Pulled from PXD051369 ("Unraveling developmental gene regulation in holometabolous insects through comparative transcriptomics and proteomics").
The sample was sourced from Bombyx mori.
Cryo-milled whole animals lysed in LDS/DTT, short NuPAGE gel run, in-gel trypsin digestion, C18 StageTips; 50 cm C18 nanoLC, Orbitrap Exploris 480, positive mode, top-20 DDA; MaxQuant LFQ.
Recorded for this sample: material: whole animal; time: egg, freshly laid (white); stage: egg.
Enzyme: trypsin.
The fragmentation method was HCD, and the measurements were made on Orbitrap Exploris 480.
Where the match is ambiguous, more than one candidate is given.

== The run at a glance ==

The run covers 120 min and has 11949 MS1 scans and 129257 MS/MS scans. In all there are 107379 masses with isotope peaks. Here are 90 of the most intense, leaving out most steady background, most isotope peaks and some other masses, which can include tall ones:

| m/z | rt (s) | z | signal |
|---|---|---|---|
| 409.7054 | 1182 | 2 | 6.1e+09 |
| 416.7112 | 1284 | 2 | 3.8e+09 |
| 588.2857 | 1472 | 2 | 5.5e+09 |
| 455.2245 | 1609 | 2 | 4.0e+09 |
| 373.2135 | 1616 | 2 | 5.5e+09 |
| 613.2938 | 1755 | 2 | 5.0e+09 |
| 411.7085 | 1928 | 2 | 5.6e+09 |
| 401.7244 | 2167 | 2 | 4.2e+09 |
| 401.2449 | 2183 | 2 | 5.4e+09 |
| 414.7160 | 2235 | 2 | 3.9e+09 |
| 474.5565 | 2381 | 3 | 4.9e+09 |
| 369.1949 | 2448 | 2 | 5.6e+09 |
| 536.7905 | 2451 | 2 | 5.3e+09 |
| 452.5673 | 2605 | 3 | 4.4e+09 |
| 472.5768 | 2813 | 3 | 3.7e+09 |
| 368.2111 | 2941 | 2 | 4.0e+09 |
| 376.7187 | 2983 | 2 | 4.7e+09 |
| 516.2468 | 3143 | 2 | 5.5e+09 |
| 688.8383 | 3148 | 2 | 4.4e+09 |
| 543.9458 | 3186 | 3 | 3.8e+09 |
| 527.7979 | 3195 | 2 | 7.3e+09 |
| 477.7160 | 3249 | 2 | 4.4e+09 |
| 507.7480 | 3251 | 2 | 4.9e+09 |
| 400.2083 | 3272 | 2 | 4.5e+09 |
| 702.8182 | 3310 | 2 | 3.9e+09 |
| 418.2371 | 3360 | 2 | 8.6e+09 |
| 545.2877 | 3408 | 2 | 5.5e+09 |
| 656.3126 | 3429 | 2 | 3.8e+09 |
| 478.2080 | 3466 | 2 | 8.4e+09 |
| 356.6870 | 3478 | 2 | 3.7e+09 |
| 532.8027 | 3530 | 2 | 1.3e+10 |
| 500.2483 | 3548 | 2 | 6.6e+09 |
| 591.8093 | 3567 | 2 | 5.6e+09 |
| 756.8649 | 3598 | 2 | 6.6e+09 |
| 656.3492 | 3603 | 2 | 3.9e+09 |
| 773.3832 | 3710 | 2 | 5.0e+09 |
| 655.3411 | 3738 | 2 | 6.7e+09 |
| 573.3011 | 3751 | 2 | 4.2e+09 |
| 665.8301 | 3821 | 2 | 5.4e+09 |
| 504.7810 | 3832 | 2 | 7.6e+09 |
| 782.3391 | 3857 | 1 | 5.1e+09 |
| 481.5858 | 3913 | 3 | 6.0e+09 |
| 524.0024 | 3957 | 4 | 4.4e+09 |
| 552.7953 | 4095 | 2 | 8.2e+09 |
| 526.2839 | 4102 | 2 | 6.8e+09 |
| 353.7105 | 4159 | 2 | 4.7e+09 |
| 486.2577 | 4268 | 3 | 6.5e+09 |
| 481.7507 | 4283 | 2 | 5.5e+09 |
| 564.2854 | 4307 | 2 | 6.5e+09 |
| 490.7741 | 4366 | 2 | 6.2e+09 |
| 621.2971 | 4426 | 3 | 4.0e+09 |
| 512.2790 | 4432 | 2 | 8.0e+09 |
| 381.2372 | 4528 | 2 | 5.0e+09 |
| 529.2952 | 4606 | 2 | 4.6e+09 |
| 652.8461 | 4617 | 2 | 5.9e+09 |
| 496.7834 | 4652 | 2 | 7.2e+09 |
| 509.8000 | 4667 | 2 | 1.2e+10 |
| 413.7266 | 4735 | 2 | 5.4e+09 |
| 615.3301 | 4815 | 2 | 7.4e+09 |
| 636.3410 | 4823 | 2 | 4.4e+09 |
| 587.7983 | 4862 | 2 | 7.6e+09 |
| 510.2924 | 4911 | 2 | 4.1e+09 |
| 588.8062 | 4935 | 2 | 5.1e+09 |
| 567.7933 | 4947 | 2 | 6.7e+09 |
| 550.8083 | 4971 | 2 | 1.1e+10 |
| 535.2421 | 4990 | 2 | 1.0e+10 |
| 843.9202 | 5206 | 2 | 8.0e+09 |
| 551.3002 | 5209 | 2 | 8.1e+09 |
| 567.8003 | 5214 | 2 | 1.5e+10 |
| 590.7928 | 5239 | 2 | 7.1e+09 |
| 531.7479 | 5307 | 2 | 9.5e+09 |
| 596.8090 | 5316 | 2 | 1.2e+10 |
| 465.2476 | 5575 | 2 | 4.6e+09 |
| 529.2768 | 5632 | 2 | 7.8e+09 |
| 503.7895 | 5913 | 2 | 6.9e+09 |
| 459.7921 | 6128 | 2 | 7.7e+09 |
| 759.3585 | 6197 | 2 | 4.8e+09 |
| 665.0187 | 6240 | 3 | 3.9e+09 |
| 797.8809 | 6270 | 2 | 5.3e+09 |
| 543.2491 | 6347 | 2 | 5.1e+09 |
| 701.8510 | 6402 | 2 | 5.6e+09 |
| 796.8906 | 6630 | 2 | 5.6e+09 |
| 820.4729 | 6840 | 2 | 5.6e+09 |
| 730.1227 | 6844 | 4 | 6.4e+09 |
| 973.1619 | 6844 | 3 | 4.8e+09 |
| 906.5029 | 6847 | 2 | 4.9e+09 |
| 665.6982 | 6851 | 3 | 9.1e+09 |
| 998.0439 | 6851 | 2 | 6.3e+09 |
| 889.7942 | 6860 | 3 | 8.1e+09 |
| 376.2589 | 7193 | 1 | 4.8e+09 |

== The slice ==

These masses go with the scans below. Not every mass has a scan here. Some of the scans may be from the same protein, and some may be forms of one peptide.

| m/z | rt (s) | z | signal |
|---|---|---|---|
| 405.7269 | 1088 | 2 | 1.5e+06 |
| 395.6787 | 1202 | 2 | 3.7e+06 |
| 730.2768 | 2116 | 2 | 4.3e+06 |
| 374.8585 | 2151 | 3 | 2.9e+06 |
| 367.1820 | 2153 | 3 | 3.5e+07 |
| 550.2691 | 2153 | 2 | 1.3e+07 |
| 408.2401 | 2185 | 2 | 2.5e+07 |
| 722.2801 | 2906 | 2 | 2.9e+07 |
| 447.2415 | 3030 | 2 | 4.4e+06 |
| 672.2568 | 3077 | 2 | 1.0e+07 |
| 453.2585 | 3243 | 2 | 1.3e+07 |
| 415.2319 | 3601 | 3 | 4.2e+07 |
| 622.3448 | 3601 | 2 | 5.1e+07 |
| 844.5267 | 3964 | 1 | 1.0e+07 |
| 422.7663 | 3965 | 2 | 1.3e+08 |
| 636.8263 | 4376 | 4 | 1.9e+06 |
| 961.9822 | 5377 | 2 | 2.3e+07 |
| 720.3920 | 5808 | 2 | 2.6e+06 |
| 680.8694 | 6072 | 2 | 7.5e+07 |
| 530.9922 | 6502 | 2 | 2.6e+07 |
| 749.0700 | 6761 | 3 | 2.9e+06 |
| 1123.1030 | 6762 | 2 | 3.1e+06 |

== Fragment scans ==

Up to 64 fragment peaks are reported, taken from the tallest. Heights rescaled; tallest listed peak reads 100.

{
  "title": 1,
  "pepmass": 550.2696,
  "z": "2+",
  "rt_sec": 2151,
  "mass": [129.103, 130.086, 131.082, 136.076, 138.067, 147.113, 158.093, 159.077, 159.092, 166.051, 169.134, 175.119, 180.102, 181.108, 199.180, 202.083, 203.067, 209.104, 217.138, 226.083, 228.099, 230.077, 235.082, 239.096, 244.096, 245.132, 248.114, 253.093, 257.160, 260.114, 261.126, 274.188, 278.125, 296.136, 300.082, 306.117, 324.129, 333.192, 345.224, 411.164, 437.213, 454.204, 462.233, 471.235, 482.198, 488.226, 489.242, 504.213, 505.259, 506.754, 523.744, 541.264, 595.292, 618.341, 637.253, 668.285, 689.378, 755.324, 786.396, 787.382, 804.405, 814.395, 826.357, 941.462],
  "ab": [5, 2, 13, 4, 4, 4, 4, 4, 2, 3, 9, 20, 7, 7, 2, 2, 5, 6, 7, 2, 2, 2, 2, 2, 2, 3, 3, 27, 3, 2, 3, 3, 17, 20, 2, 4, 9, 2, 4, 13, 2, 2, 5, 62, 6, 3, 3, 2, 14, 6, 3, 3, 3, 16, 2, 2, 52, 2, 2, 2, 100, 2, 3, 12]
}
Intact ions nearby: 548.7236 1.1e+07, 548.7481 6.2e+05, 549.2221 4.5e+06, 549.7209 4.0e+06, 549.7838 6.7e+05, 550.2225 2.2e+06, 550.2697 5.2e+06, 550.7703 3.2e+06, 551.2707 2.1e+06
Peak annotations:
804.405 → y7
471.235 → y8(2+)
689.378 → y6
253.093 → internal-HD
296.136 → b3
175.119 → y1
278.125 → b3-H2O
618.341 → y5
505.259 → y4
411.164 → b4
131.082 → a2
941.462 → y8
324.129 → internal-AHD
181.108 → internal-AH-CO
506.754 → y9(2+)
482.198 → b5
209.104 → internal-AH
462.233 → y8-H2O(2+)
345.224 → y3
159.077 → b2
158.093 → y1-NH3
541.264 → prec-H2O(2+)
826.357 → b8
257.160 → y2-NH3
488.226 → y4-NH3
274.188 → y2
437.213 → internal-HDAL
787.382 → y7-NH3
786.396 → y7-H2O
454.204 → b9-H2O(2+)
Match: SAHDALC(cam)AVR
Confidence: 99%

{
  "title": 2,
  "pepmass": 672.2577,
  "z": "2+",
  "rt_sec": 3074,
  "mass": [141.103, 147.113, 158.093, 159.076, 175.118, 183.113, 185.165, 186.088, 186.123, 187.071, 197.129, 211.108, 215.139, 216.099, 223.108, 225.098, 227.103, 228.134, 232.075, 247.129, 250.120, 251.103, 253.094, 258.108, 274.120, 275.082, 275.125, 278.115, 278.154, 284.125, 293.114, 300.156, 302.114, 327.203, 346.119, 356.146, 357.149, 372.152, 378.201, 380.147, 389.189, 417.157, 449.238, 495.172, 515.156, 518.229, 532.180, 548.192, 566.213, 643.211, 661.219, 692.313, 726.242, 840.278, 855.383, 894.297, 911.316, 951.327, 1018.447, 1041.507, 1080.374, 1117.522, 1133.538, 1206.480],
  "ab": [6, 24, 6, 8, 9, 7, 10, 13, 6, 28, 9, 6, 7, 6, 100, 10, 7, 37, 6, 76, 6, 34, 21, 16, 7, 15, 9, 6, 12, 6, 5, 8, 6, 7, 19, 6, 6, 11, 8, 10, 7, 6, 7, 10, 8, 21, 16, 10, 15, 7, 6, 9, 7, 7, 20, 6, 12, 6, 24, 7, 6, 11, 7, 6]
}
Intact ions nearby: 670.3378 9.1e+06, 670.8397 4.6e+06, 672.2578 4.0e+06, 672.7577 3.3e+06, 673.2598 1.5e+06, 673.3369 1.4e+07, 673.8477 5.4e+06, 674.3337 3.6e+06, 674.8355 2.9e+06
Peak annotations:
223.108 → a2
247.129 → y2
251.103 → b2
346.119 → internal-AC(cam)N
258.108 → internal-AGE
566.213 → b5
911.316 → b8
372.152 → internal-NAGE
380.147 → b3
548.192 → b5-H2O
495.172 → b4
300.156 → internal-GEL
840.278 → b7
726.242 → b6
894.297 → b8-NH3
1080.374 → b10-NH3
417.157 → internal-AC(cam)NA
951.327 → b9-NH3
Match: SYEDAC(cam)NAGELD
Confidence: 99%
Looks chimeric with: INVYYNEASSGK, charge 2, m/z 672.83; its peaks: y1 147.113, b2 228.134, b3 327.203, y4 378.201, y5 449.238, y8 855.383, y9 1018.447, y10 1117.522

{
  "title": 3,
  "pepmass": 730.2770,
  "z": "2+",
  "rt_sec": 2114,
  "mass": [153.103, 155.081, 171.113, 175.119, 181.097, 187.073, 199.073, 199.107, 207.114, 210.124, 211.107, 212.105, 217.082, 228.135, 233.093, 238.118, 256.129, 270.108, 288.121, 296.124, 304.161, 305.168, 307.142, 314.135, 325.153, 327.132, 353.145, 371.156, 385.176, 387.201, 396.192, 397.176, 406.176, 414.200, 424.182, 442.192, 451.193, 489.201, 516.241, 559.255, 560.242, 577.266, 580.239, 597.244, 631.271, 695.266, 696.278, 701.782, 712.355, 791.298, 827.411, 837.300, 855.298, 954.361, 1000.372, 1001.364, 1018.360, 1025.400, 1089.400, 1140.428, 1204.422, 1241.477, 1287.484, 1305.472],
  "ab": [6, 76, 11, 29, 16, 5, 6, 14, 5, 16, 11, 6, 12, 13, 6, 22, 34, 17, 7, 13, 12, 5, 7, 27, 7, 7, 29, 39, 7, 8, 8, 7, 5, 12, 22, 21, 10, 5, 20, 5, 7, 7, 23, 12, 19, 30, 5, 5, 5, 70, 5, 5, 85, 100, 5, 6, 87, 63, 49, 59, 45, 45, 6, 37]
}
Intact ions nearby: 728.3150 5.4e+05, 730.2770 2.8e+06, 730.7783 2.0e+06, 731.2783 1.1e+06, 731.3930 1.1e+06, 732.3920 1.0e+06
Peak annotations:
954.361 → y7-CH4SO
1018.360 → y7
855.298 → y6
155.081 → b2
791.298 → y6-CH4SO
1025.400 → y8-CH4SO
1140.428 → y9-CH4SO
1089.400 → y8
1241.477 → y10-CH4SO
1204.422 → y9
371.156 → b4
1305.472 → y10
256.129 → b3
695.266 → y5
175.119 → y1
353.145 → b4-H2O
314.135 → internal-PTD
580.239 → y4
424.182 → b5-H2O
238.118 → b3-H2O
442.192 → b5
516.241 → y4-CH4SO
631.271 → y5-CH4SO
270.108 → internal-TDA-H2O
181.097 → internal-PT-H2O
199.107 → internal-PT
296.124 → internal-PTD-H2O
228.135 → a3
414.200 → a5
304.161 → y2
217.082 → internal-TD
171.113 → internal-PT-CO
451.193 → y3
387.201 → y3-CH4SO
288.121 → internal-TDA
199.073 → internal-TD-H2O
187.073 → internal-DA
Match: GPTDAYC(cam)DEM(ox)ER
Confidence: 99%

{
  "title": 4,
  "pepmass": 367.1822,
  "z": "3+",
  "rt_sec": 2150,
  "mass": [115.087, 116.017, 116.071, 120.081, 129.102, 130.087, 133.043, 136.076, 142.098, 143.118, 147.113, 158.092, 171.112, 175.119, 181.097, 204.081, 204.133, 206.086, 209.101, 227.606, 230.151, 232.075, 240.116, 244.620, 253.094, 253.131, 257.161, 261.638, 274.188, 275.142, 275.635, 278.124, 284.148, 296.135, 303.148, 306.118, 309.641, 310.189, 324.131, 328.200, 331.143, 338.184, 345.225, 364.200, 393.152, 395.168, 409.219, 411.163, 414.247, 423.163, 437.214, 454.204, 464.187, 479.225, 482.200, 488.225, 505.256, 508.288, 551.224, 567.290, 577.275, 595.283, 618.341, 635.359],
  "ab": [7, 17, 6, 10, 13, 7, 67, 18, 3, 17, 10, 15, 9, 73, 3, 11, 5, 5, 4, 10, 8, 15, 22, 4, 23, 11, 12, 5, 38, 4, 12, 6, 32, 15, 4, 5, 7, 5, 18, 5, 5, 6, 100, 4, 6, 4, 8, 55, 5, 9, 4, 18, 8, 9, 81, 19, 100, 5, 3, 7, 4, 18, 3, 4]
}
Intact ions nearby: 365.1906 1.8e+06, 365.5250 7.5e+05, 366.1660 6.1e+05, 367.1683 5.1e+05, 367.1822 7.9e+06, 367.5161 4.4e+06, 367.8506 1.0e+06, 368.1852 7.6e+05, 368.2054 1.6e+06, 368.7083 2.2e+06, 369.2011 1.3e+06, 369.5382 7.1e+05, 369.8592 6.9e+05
The same neutral mass as scan 1, at another charge and at about the same time. The peaks in common include scan 1's b3, b4, b5, y1, y2, y3, y4 and y5.
Peak annotations:
345.225 → y3
505.256 → y4
482.200 → b5
175.119 → y1
133.043 → imm(C(cam))
411.163 → b4
274.188 → y2
253.094 → internal-HD
488.225 → y4-NH3
595.283 → b6
324.131 → internal-AHD
454.204 → b9-H2O(2+)
143.118 → internal-AV-CO
296.135 → b3
158.092 → y1-NH3
232.075 → internal-C(cam)A
257.161 → y2-NH3
253.131 → y4(2+)
204.081 → internal-C(cam)A-CO
171.112 → internal-AV
464.187 → b5-H2O
567.290 → a6
393.152 → b4-H2O
278.124 → b3-H2O
331.143 → internal-C(cam)AV
206.086 → b4(2+)
328.200 → y3-NH3
244.620 → y4-NH3(2+)
437.214 → internal-HDAL
577.275 → b6-H2O
395.168 → internal-AHDA
618.341 → y5
Match: SAHDALC(cam)AVR
Confidence: 99%

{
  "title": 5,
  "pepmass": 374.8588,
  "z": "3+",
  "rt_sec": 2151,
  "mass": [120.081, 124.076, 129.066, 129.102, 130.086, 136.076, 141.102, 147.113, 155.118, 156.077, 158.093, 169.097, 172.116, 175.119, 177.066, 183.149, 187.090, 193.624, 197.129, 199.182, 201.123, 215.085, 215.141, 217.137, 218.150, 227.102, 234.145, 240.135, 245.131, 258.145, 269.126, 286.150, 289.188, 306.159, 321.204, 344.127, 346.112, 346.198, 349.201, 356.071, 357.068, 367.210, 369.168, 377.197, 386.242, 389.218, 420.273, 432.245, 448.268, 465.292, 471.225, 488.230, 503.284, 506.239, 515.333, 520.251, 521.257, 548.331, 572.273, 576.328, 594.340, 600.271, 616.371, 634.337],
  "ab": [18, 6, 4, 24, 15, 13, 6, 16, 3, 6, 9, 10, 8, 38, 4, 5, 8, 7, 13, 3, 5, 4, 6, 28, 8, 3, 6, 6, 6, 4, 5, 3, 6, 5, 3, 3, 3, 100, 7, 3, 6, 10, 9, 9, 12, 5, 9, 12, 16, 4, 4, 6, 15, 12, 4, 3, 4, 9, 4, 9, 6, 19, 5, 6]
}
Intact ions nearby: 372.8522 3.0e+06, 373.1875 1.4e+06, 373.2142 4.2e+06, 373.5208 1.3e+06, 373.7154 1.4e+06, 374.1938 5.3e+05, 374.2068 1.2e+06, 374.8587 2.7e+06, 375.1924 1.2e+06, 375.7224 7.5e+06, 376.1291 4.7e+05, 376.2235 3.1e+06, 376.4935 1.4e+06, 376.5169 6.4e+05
Peak annotations:
129.102 → y1-H2O
600.271 → b5
147.113 → y1
130.086 → y1-NH3
197.129 → b2-CH4SO
386.242 → y4
369.168 → b6(2+)
218.150 → y2
193.624 → y4(2+)
634.337 → y6
289.188 → y3
201.123 → y2-NH3
471.225 → b4-H2O
572.273 → a5
Match: M(ox)LEVE(-h2o)HPAAK
Confidence: 60%
Close rivals: M(ox)LE(-h2o)VEHPAAK (confidence 25%); other (confidence 15%)
Too few site-determining ions to place the modification firmly.

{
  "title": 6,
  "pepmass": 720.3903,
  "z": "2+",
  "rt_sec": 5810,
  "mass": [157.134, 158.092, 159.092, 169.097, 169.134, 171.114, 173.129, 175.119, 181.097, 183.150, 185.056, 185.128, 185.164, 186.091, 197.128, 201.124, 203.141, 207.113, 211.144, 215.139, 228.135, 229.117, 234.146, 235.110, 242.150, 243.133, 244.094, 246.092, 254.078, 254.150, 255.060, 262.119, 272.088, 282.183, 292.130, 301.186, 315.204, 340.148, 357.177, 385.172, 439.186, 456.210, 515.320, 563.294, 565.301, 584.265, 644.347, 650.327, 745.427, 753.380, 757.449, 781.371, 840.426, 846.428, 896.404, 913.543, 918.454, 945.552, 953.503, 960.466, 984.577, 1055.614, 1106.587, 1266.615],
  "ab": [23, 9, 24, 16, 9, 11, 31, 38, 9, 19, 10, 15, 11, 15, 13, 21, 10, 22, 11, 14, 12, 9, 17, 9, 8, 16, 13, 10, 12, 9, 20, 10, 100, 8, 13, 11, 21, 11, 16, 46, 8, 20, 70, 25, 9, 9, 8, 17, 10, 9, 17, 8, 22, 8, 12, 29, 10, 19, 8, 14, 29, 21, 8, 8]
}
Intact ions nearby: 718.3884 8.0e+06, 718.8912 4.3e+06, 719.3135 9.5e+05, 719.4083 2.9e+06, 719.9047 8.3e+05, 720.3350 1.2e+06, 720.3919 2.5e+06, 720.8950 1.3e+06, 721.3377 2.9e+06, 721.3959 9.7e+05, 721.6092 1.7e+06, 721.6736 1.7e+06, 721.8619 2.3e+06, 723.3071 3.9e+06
Peak annotations:
272.088 → b2
515.320 → y5
385.172 → b3
984.577 → y10
913.543 → y9
1055.614 → y11
255.060 → b2-NH3
456.210 → b4
234.146 → y2
757.449 → y7
357.177 → a3
244.094 → a2
228.135 → internal-AGV
254.078 → b2-H2O
584.265 → b6
439.186 → b4-NH3
282.183 → internal-PAI
Match: (ac)-DNLAAGVLEPAISK
Confidence: 85%
Close rivals: other (confidence 15%)

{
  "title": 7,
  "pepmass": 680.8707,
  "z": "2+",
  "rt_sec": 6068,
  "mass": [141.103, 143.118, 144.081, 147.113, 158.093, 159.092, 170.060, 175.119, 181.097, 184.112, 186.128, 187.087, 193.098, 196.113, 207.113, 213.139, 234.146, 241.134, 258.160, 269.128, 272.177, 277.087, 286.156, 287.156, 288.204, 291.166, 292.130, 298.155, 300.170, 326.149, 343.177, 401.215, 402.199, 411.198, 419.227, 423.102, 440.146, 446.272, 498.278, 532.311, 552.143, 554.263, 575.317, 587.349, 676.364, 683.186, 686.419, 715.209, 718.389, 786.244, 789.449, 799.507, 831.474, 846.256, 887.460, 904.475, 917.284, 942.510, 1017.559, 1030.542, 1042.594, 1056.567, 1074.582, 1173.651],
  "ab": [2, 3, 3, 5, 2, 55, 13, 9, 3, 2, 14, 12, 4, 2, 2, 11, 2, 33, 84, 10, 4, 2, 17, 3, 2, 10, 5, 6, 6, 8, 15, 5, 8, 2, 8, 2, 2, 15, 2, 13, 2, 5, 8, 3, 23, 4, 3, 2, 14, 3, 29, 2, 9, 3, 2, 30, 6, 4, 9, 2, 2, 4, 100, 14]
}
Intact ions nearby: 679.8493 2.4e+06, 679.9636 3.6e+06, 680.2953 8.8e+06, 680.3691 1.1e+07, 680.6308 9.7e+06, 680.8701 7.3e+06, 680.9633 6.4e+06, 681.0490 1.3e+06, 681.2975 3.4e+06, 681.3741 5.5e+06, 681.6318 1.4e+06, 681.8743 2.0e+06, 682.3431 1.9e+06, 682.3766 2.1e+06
Peak annotations:
1074.582 → y10
258.160 → a2
159.092 → imm(W)
904.475 → y8
789.449 → y7
676.364 → y6
286.156 → b2
343.177 → b3
446.272 → y4
1173.651 → y11
175.119 → y1
1017.559 → y9
575.317 → y5
1056.567 → y10-H2O
158.093 → y1-NH3
288.204 → y2
Match: WVGLDLTEGTLR at M+1
Confidence: 99%

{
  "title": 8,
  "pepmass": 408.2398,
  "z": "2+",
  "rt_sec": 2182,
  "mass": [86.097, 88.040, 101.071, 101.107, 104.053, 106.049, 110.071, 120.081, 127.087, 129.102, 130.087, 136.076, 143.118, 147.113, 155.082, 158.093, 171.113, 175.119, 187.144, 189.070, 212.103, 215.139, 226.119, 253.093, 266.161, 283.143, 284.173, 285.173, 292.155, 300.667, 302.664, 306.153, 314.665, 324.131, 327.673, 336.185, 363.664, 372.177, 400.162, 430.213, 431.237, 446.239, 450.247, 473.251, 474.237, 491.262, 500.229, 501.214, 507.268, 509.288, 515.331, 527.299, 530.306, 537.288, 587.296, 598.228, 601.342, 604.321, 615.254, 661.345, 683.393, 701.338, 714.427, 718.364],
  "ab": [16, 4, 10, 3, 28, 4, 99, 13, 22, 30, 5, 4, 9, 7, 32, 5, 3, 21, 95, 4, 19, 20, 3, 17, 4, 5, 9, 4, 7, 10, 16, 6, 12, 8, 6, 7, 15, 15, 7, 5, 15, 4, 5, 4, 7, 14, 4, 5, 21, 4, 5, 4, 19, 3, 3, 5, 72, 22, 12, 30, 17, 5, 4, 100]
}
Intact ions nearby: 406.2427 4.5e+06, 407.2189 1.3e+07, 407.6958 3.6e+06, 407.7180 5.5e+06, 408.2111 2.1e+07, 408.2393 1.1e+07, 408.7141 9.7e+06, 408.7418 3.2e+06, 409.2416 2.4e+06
Peak annotations:
187.144 → a2
601.342 → y6
175.119 → y1
215.139 → b2
530.306 → y5
86.097 → imm(L/I)
431.237 → y4
158.093 → y1-NH3
714.427 → y7
Match: TLAVNAAR
Confidence: 99%

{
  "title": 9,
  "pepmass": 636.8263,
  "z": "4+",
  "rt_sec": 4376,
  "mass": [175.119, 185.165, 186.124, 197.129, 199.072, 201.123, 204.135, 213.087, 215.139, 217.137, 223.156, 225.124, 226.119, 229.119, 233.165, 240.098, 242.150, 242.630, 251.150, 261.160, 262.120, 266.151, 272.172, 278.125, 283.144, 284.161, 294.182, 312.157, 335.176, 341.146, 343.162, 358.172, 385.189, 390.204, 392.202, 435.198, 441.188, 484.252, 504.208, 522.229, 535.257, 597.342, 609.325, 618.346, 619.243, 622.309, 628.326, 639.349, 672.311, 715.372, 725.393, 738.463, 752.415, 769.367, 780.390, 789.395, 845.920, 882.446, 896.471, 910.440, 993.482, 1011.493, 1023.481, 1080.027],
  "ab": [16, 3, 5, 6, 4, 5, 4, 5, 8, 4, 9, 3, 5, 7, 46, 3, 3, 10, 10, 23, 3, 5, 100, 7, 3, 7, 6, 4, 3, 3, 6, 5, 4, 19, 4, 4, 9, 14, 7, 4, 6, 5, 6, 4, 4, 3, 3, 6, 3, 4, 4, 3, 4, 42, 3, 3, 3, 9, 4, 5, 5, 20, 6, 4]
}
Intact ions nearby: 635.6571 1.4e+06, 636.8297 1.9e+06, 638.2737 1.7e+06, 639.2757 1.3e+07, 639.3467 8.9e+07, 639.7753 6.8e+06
Peak annotations: none made
Match: unidentified

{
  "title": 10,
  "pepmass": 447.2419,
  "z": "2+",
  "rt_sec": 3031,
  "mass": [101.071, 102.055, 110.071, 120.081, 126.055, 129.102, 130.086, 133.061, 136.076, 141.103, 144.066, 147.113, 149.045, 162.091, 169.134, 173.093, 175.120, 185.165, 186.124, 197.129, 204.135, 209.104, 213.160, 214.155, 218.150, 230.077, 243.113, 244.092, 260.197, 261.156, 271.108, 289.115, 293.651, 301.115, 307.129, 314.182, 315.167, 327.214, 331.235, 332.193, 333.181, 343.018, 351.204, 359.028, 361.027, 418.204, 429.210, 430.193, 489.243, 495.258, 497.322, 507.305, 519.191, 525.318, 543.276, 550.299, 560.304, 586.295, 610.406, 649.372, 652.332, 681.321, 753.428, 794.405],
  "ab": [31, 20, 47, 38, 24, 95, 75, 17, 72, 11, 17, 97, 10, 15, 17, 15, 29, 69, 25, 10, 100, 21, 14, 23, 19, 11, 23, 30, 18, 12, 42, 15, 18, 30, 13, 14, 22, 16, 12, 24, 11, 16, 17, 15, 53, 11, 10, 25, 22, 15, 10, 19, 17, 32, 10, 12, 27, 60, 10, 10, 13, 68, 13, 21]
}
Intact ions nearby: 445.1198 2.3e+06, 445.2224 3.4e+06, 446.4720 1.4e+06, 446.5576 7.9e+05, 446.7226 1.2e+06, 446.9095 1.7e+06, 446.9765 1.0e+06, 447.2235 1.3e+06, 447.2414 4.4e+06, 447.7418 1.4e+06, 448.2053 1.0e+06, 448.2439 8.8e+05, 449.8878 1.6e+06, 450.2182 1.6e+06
Peak annotations:
204.135 → y2
147.113 → y1
129.102 → y1-H2O
130.086 → y1-NH3
185.165 → a2
681.321 → y7
120.081 → imm(F)
244.092 → internal-GEG
186.124 → y2-H2O
794.405 → y8
102.055 → imm(E)
351.204 → y3
495.258 → y5
213.160 → b2
543.276 → b6
Match: VLGEGSFGK
Confidence: 99%

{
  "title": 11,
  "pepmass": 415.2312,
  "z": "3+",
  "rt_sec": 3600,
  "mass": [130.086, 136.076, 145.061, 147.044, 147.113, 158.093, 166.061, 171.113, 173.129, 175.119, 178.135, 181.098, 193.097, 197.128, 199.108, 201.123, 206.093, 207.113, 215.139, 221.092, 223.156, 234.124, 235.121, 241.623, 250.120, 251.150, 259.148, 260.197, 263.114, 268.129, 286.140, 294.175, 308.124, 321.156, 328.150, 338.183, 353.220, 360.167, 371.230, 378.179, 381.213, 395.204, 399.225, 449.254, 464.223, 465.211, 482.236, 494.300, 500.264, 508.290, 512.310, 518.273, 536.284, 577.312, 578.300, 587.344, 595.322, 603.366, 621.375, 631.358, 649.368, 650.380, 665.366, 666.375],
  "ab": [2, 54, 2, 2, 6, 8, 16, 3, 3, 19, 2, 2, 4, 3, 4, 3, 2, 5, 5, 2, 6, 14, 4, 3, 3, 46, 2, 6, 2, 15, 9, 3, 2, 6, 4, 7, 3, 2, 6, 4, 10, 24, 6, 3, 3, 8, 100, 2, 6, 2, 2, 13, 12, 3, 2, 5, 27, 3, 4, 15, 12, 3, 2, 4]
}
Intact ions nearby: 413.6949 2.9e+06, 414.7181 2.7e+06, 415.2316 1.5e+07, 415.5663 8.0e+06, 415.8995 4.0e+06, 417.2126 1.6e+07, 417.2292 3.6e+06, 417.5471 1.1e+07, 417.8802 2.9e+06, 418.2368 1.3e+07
Peak annotations:
482.236 → y4
136.076 → imm(Y)
251.150 → b2
595.322 → y5
395.204 → y3
175.119 → y1
631.358 → b6-H2O
268.129 → internal-PTS-H2O
518.273 → b5-H2O
536.284 → b5
649.368 → b6
286.140 → internal-PTS
465.211 → y4-NH3
158.093 → y1-NH3
338.183 → y2
321.156 → y2-NH3
399.225 → internal-PTSI
371.230 → internal-IISG
223.156 → a2
235.121 → internal-HP
378.179 → y3-NH3
193.097 → internal-GY-CO
621.375 → a6
199.108 → internal-PT
173.129 → internal-SI-CO
201.123 → internal-SI
464.223 → y4-H2O
171.113 → internal-PT-CO
577.312 → y5-H2O
241.623 → y4(2+)
449.254 → b4
578.300 → y5-NH3
512.310 → internal-PTSII
181.098 → internal-PT-H2O
508.290 → a5
145.061 → internal-SG
308.124 → internal-SGY
221.092 → internal-GY
Match: IHPTSIISGYR
Confidence: 99%

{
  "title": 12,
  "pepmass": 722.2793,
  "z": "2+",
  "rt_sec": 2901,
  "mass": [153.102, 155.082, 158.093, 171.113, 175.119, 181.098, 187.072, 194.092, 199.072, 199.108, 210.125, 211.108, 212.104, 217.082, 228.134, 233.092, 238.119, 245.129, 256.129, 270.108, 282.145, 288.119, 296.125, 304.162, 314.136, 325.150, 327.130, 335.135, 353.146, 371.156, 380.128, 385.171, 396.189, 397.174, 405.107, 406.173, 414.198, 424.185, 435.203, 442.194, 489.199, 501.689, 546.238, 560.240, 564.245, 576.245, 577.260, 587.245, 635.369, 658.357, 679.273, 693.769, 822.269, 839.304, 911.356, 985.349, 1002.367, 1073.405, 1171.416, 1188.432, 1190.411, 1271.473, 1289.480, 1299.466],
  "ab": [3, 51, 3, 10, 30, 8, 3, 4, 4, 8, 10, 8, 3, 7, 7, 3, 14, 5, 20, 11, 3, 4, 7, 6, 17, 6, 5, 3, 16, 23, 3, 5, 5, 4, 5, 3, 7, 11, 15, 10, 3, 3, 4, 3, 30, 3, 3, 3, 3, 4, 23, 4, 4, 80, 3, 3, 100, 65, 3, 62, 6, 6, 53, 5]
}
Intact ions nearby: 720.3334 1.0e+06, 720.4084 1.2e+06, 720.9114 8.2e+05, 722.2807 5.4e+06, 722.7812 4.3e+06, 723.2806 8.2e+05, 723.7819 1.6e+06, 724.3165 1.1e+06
Compared with scan 3, the neutral mass is about 16.00 Da lighter. The peaks in common include scan 3's b2, b3, b4, b5, y1 and y2. Moved by the same mass: that scan's y3 to 435.203, y4 to 564.245, y5 to 679.273, y6 to 839.304, y7 to 1002.367.
Peak annotations:
1002.367 → y7
839.304 → y6
1073.405 → y8
1188.432 → y9
1289.480 → y10
155.082 → b2
564.245 → y4
175.119 → y1
679.273 → y5
371.156 → b4
256.129 → b3
314.136 → internal-PTD
353.146 → b4-H2O
435.203 → y3
238.119 → b3-H2O
270.108 → internal-TDA-H2O
424.185 → b5-H2O
171.113 → internal-PT-CO
442.194 → b5
181.098 → internal-PT-H2O
199.108 → internal-PT
296.125 → internal-PTD-H2O
228.134 → a3
414.198 → a5
217.082 → internal-TD
304.162 → y2
1271.473 → y10-H2O
385.171 → internal-PTDA
405.107 → internal-C(cam)DE
199.072 → internal-TD-H2O
546.238 → y4-H2O
693.769 → y11(2+)
288.119 → internal-TDA
187.072 → internal-DA
501.689 → y7(2+)
985.349 → y7-NH3
587.245 → b6-H2O
158.093 → y1-NH3
Match: GPTDAYC(cam)DEMER
Confidence: 99%

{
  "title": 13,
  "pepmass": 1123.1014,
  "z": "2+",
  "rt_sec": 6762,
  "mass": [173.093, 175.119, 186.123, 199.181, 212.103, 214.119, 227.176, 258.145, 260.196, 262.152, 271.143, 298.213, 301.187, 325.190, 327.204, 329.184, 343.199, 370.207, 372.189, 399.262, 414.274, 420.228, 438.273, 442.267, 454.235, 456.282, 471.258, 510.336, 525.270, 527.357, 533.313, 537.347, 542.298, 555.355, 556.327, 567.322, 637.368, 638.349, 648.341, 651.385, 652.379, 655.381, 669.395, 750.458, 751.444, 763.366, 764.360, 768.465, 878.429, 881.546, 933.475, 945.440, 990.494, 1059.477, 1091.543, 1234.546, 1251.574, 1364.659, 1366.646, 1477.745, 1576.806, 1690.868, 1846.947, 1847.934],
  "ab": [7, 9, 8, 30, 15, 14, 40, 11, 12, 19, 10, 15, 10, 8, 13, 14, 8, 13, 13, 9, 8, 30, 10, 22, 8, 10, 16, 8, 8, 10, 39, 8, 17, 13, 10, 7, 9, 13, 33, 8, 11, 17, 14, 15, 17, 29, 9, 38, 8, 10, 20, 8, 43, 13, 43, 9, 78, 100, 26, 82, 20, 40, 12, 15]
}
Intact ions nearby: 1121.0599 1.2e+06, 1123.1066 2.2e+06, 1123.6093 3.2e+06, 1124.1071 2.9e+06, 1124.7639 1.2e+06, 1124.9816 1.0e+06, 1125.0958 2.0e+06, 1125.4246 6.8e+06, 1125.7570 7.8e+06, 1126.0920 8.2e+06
Peak annotations:
1364.659 → y12
1477.745 → y13
1251.574 → y11
1091.543 → y10
990.494 → y9
1690.868 → y15
227.176 → b2
533.313 → y4
768.465 → b8
648.341 → y5
420.228 → y3
199.181 → a2
763.366 → y6
1576.806 → y14
933.475 → y8
751.444 → b8-NH3
750.458 → b8-H2O
298.213 → b3
214.119 → internal-VN
669.395 → b7
329.184 → internal-ATGV
555.355 → b6
372.189 → internal-TGVN
327.204 → internal-NVI
370.207 → internal-GVNV
1846.947 → y17
260.196 → y2
258.145 → internal-TGV
527.357 → a6
881.546 → b9
438.273 → b5-H2O
271.143 → internal-GVN
456.282 → b5
399.262 → b4
1234.546 → y11-NH3
343.199 → internal-LATG
651.385 → b7-H2O
186.123 → internal-VN-CO
537.347 → b6-H2O
173.093 → internal-AT
Match: ILATGVNVILC(cam)TGGIDDLC(cam)LK
Confidence: 99%

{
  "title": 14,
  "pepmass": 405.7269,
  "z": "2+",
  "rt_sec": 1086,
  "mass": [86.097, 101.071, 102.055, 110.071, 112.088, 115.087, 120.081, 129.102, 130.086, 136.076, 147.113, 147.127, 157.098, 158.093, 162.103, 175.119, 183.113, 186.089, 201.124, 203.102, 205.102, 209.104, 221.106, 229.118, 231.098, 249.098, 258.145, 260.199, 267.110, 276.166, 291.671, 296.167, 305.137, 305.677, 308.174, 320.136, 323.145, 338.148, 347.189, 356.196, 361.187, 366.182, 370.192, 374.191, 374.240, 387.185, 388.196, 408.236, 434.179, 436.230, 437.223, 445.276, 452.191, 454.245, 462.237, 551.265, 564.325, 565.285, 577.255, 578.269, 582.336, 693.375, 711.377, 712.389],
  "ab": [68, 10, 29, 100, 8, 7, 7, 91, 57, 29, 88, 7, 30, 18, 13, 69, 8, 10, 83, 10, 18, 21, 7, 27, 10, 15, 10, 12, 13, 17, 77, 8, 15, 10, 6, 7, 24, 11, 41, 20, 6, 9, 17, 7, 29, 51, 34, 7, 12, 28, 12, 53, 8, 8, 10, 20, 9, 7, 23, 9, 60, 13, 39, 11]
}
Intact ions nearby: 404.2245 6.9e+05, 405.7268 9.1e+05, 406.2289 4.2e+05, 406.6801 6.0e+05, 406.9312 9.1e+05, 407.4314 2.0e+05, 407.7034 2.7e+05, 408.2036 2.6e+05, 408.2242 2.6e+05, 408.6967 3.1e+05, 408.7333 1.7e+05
Peak annotations:
110.071 → imm(H)
129.102 → y1-H2O
147.113 → y1
201.124 → a2
291.671 → y5(2+)
86.097 → imm(L/I)
582.336 → y5
130.086 → y1-NH3
445.276 → y4
347.189 → y6-H2O(2+)
711.377 → y6
102.055 → imm(E)
374.240 → y3
436.230 → internal-HANL
229.118 → b2
323.145 → internal-HAN
209.104 → internal-HA
356.196 → y6(2+)
551.265 → b5
158.093 → internal-AN-CO
249.098 → internal-EH-H2O
693.375 → y6-H2O
267.110 → internal-EH
260.199 → y2
338.148 → internal-EHA
186.089 → internal-AN
366.182 → b3
452.191 → internal-EHAN
320.136 → internal-EHA-H2O
Match: VEHANLK
Confidence: 99%

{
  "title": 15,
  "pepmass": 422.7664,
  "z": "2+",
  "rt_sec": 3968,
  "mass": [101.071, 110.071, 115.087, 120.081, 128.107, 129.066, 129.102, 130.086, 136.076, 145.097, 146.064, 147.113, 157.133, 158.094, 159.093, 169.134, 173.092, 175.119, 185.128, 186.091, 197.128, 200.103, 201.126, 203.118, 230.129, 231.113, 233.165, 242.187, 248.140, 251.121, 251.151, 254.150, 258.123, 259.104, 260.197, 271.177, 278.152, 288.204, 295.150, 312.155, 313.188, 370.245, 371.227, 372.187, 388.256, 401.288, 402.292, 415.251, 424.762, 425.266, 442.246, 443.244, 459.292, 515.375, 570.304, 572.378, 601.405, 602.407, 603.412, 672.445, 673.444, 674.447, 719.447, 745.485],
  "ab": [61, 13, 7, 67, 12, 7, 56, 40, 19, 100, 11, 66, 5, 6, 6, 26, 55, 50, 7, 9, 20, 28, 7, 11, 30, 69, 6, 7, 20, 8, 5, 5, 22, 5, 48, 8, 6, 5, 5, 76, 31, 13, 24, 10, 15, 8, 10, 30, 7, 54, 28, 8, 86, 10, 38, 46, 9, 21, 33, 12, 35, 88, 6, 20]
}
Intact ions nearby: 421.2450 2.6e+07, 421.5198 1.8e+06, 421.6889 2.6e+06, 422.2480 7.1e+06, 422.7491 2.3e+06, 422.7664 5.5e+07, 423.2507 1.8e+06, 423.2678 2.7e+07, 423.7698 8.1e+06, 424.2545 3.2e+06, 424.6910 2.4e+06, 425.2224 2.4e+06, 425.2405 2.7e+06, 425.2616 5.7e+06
Peak annotations:
145.097 → a2
173.092 → b2
175.119 → y1
672.445 → y6
601.405 → y5
401.288 → y3
271.177 → y2-NH3
158.094 → y1-NH3
288.204 → y2
Match: TAASLILR
Confidence: 85%
Close rivals: ATVTALLR (confidence 10%)
The fragments do not clearly separate these candidates.

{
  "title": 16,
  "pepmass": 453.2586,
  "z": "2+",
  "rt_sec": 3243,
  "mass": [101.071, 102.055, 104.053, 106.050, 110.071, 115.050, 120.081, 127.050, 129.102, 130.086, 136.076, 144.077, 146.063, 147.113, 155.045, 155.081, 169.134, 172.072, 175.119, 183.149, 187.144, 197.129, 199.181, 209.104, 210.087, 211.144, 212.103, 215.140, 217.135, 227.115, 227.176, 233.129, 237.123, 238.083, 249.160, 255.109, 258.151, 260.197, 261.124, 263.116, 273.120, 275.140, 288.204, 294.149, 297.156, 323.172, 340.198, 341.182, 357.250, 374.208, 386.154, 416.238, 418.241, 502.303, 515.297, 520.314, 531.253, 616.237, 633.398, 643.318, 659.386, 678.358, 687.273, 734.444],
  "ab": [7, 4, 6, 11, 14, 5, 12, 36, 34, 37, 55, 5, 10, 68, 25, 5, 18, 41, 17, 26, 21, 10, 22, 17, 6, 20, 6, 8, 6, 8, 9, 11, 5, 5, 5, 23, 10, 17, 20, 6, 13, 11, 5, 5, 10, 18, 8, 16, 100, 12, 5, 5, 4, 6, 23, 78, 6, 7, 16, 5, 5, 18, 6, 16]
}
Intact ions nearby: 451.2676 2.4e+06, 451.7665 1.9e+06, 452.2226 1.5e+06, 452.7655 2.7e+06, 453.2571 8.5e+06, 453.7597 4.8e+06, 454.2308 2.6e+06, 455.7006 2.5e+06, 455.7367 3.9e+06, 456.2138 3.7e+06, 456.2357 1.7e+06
Peak annotations:
357.250 → y3
520.314 → y4
147.113 → y1
136.076 → imm(Y)
172.072 → b2
130.086 → y1-NH3
129.102 → y1-H2O
183.149 → internal-PI-CO
155.045 → b2-NH3
255.109 → b3-H2O
187.144 → internal-TI-CO
261.124 → internal-YP
211.144 → internal-PI
260.197 → y2
734.444 → y6
633.398 → y5
273.120 → b3
374.208 → internal-IYP
233.129 → internal-YP-CO
197.129 → internal-TI-H2O
215.140 → internal-TI
502.303 → y4-H2O
531.253 → b5-H2O
416.238 → y7-NH3(2+)
144.077 → a2
Match: GNTIYPIK
Confidence: 99%

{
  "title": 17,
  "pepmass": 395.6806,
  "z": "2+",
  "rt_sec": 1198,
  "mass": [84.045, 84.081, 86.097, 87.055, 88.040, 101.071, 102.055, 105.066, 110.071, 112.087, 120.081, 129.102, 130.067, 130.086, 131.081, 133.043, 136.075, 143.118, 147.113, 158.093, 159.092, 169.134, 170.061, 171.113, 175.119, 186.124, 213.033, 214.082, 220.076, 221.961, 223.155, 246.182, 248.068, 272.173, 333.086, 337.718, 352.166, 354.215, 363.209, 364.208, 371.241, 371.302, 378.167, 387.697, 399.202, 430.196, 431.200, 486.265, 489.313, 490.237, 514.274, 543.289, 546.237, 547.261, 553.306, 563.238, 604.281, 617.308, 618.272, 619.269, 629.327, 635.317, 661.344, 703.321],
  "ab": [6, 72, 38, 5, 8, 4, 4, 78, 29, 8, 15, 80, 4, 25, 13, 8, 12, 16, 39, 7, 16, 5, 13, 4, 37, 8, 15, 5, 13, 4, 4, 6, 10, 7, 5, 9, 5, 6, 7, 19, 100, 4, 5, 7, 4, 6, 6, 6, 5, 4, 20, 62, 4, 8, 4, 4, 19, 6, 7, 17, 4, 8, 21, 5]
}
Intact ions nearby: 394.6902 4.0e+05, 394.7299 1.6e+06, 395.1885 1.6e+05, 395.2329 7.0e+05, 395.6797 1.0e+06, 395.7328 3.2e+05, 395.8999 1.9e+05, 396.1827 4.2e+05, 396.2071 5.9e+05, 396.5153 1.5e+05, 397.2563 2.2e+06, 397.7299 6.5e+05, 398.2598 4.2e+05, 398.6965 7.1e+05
Peak annotations:
371.241 → y3
543.289 → y5
175.119 → y1
220.076 → a2
248.068 → b2
112.087 → imm(R-NH3)
88.040 → imm(D)
133.043 → imm(C(cam))
158.093 → y1-NH3
354.215 → y3-NH3
486.265 → y4
333.086 → internal-C(cam)GD
352.166 → y6(2+)
703.321 → y6
Match: SC(cam)GDPVR
Confidence: 99%

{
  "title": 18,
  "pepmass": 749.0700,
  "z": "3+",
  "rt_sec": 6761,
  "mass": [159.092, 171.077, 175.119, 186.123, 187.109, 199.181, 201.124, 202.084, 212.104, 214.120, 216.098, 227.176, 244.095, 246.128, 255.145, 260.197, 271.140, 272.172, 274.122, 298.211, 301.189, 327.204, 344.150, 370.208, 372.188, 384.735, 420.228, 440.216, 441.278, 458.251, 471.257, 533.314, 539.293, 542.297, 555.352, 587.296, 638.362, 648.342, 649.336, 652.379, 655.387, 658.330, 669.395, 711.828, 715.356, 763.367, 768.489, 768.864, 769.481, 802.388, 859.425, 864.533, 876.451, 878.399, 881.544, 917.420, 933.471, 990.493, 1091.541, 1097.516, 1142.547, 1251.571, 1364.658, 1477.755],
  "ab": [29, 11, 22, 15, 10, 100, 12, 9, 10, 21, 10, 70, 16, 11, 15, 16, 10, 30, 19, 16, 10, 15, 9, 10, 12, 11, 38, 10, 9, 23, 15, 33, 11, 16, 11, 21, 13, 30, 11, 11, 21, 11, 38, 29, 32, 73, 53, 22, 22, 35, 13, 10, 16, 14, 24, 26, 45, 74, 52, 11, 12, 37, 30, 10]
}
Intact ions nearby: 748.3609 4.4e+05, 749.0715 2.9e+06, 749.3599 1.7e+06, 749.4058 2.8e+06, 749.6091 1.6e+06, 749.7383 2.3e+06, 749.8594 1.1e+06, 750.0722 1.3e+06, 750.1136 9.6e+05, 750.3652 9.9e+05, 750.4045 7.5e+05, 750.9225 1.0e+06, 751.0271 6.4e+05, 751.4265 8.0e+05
The same neutral mass as scan 13, in a different charge state and at about the same time. The peaks in common include that scan's y4, y5, y6, y8, y9, y10, y11 and y12.
Peak annotations:
199.181 → a2
990.493 → y9
763.367 → y6
227.176 → b2
1091.541 → y10
933.471 → y8
669.395 → b7
420.228 → y3
1251.571 → y11
533.314 → y4
1364.658 → y12
648.342 → y5
881.544 → b9
214.120 → internal-VN
274.122 → internal-LC(cam)
298.211 → b3
876.451 → y7
260.197 → y2
327.204 → internal-NVI
186.123 → internal-VN-CO
859.425 → y7-NH3
372.188 → internal-TGVN
555.352 → b6
246.128 → internal-LC(cam)-CO
370.208 → internal-GVNV
216.098 → internal-TGG
271.140 → internal-GVN
Match: ILATGVNVILC(cam)TGGIDDLC(cam)LK
Confidence: 99%

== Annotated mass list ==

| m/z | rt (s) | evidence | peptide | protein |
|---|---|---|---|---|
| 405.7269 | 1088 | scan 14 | VEHANLK | T-complex protein 1 subunit alpha (A0A8R2AFN9) |
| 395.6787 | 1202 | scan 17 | SC(cam)GDPVR | T-complex protein 1 subunit alpha (A0A8R2AFN9) |
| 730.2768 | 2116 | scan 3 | GPTDAYC(cam)DEM(ox)ER | T-complex protein 1 subunit alpha (A0A8R2AFN9) |
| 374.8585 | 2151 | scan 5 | M(ox)LEVE(-h2o)HPAAK (site uncertain) | T-complex protein 1 subunit alpha (A0A8R2AFN9) |
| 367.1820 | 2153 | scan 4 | SAHDALC(cam)AVR | T-complex protein 1 subunit alpha (A0A8R2AFN9) |
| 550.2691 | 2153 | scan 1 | SAHDALC(cam)AVR | T-complex protein 1 subunit alpha (A0A8R2AFN9) |
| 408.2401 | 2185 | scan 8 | TLAVNAAR | T-complex protein 1 subunit alpha (A0A8R2AFN9) |
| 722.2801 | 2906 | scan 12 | GPTDAYC(cam)DEMER | T-complex protein 1 subunit alpha (A0A8R2AFN9) |
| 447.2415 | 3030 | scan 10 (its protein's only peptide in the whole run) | VLGEGSFGK | Ribosomal protein S6 kinase (A0A8R2GCS7) (rests on one peptide) |
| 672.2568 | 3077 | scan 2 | SYEDAC(cam)NAGELD | T-complex protein 1 subunit alpha (A0A8R2AFN9) |
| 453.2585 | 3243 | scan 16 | GNTIYPIK | T-complex protein 1 subunit alpha (A0A8R2AFN9) |
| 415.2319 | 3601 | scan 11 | IHPTSIISGYR | T-complex protein 1 subunit alpha (A0A8R2AFN9) |
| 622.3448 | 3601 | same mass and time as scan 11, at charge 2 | IHPTSIISGYR | T-complex protein 1 subunit alpha (A0A8R2AFN9) |
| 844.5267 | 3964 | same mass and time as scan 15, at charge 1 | TAASLILR | T-complex protein 1 subunit alpha (A0A8R2AFN9) |
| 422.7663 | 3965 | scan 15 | TAASLILR | T-complex protein 1 subunit alpha (A0A8R2AFN9) |
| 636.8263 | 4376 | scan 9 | no label | - |
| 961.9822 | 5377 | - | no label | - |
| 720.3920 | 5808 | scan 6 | (ac)-DNLAAGVLEPAISK | T-complex protein 1 subunit alpha (A0A8R2AFN9) |
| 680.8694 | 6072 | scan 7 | WVGLDLTEGTLR at M+1 | T-complex protein 1 subunit alpha (A0A8R2AFN9) |
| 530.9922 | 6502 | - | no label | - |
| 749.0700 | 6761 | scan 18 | ILATGVNVILC(cam)TGGIDDLC(cam)LK | T-complex protein 1 subunit alpha (A0A8R2AFN9) |
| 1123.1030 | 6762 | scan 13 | ILATGVNVILC(cam)TGGIDDLC(cam)LK | T-complex protein 1 subunit alpha (A0A8R2AFN9) |

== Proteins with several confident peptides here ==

- Scans 1, 2, 3, 4, 5, 6, 7, 8, 11, 12, 13, 14, 15, 16, 17 and 18: 13 peptides of T-complex protein 1 subunit alpha (101742382, A0A8R2AFN9). These scans cover residues 15-21, 67-76, 115-125, 189-196, 281-301, 374-403, 454-461, 481-513 and 544-555 of its 555 residues.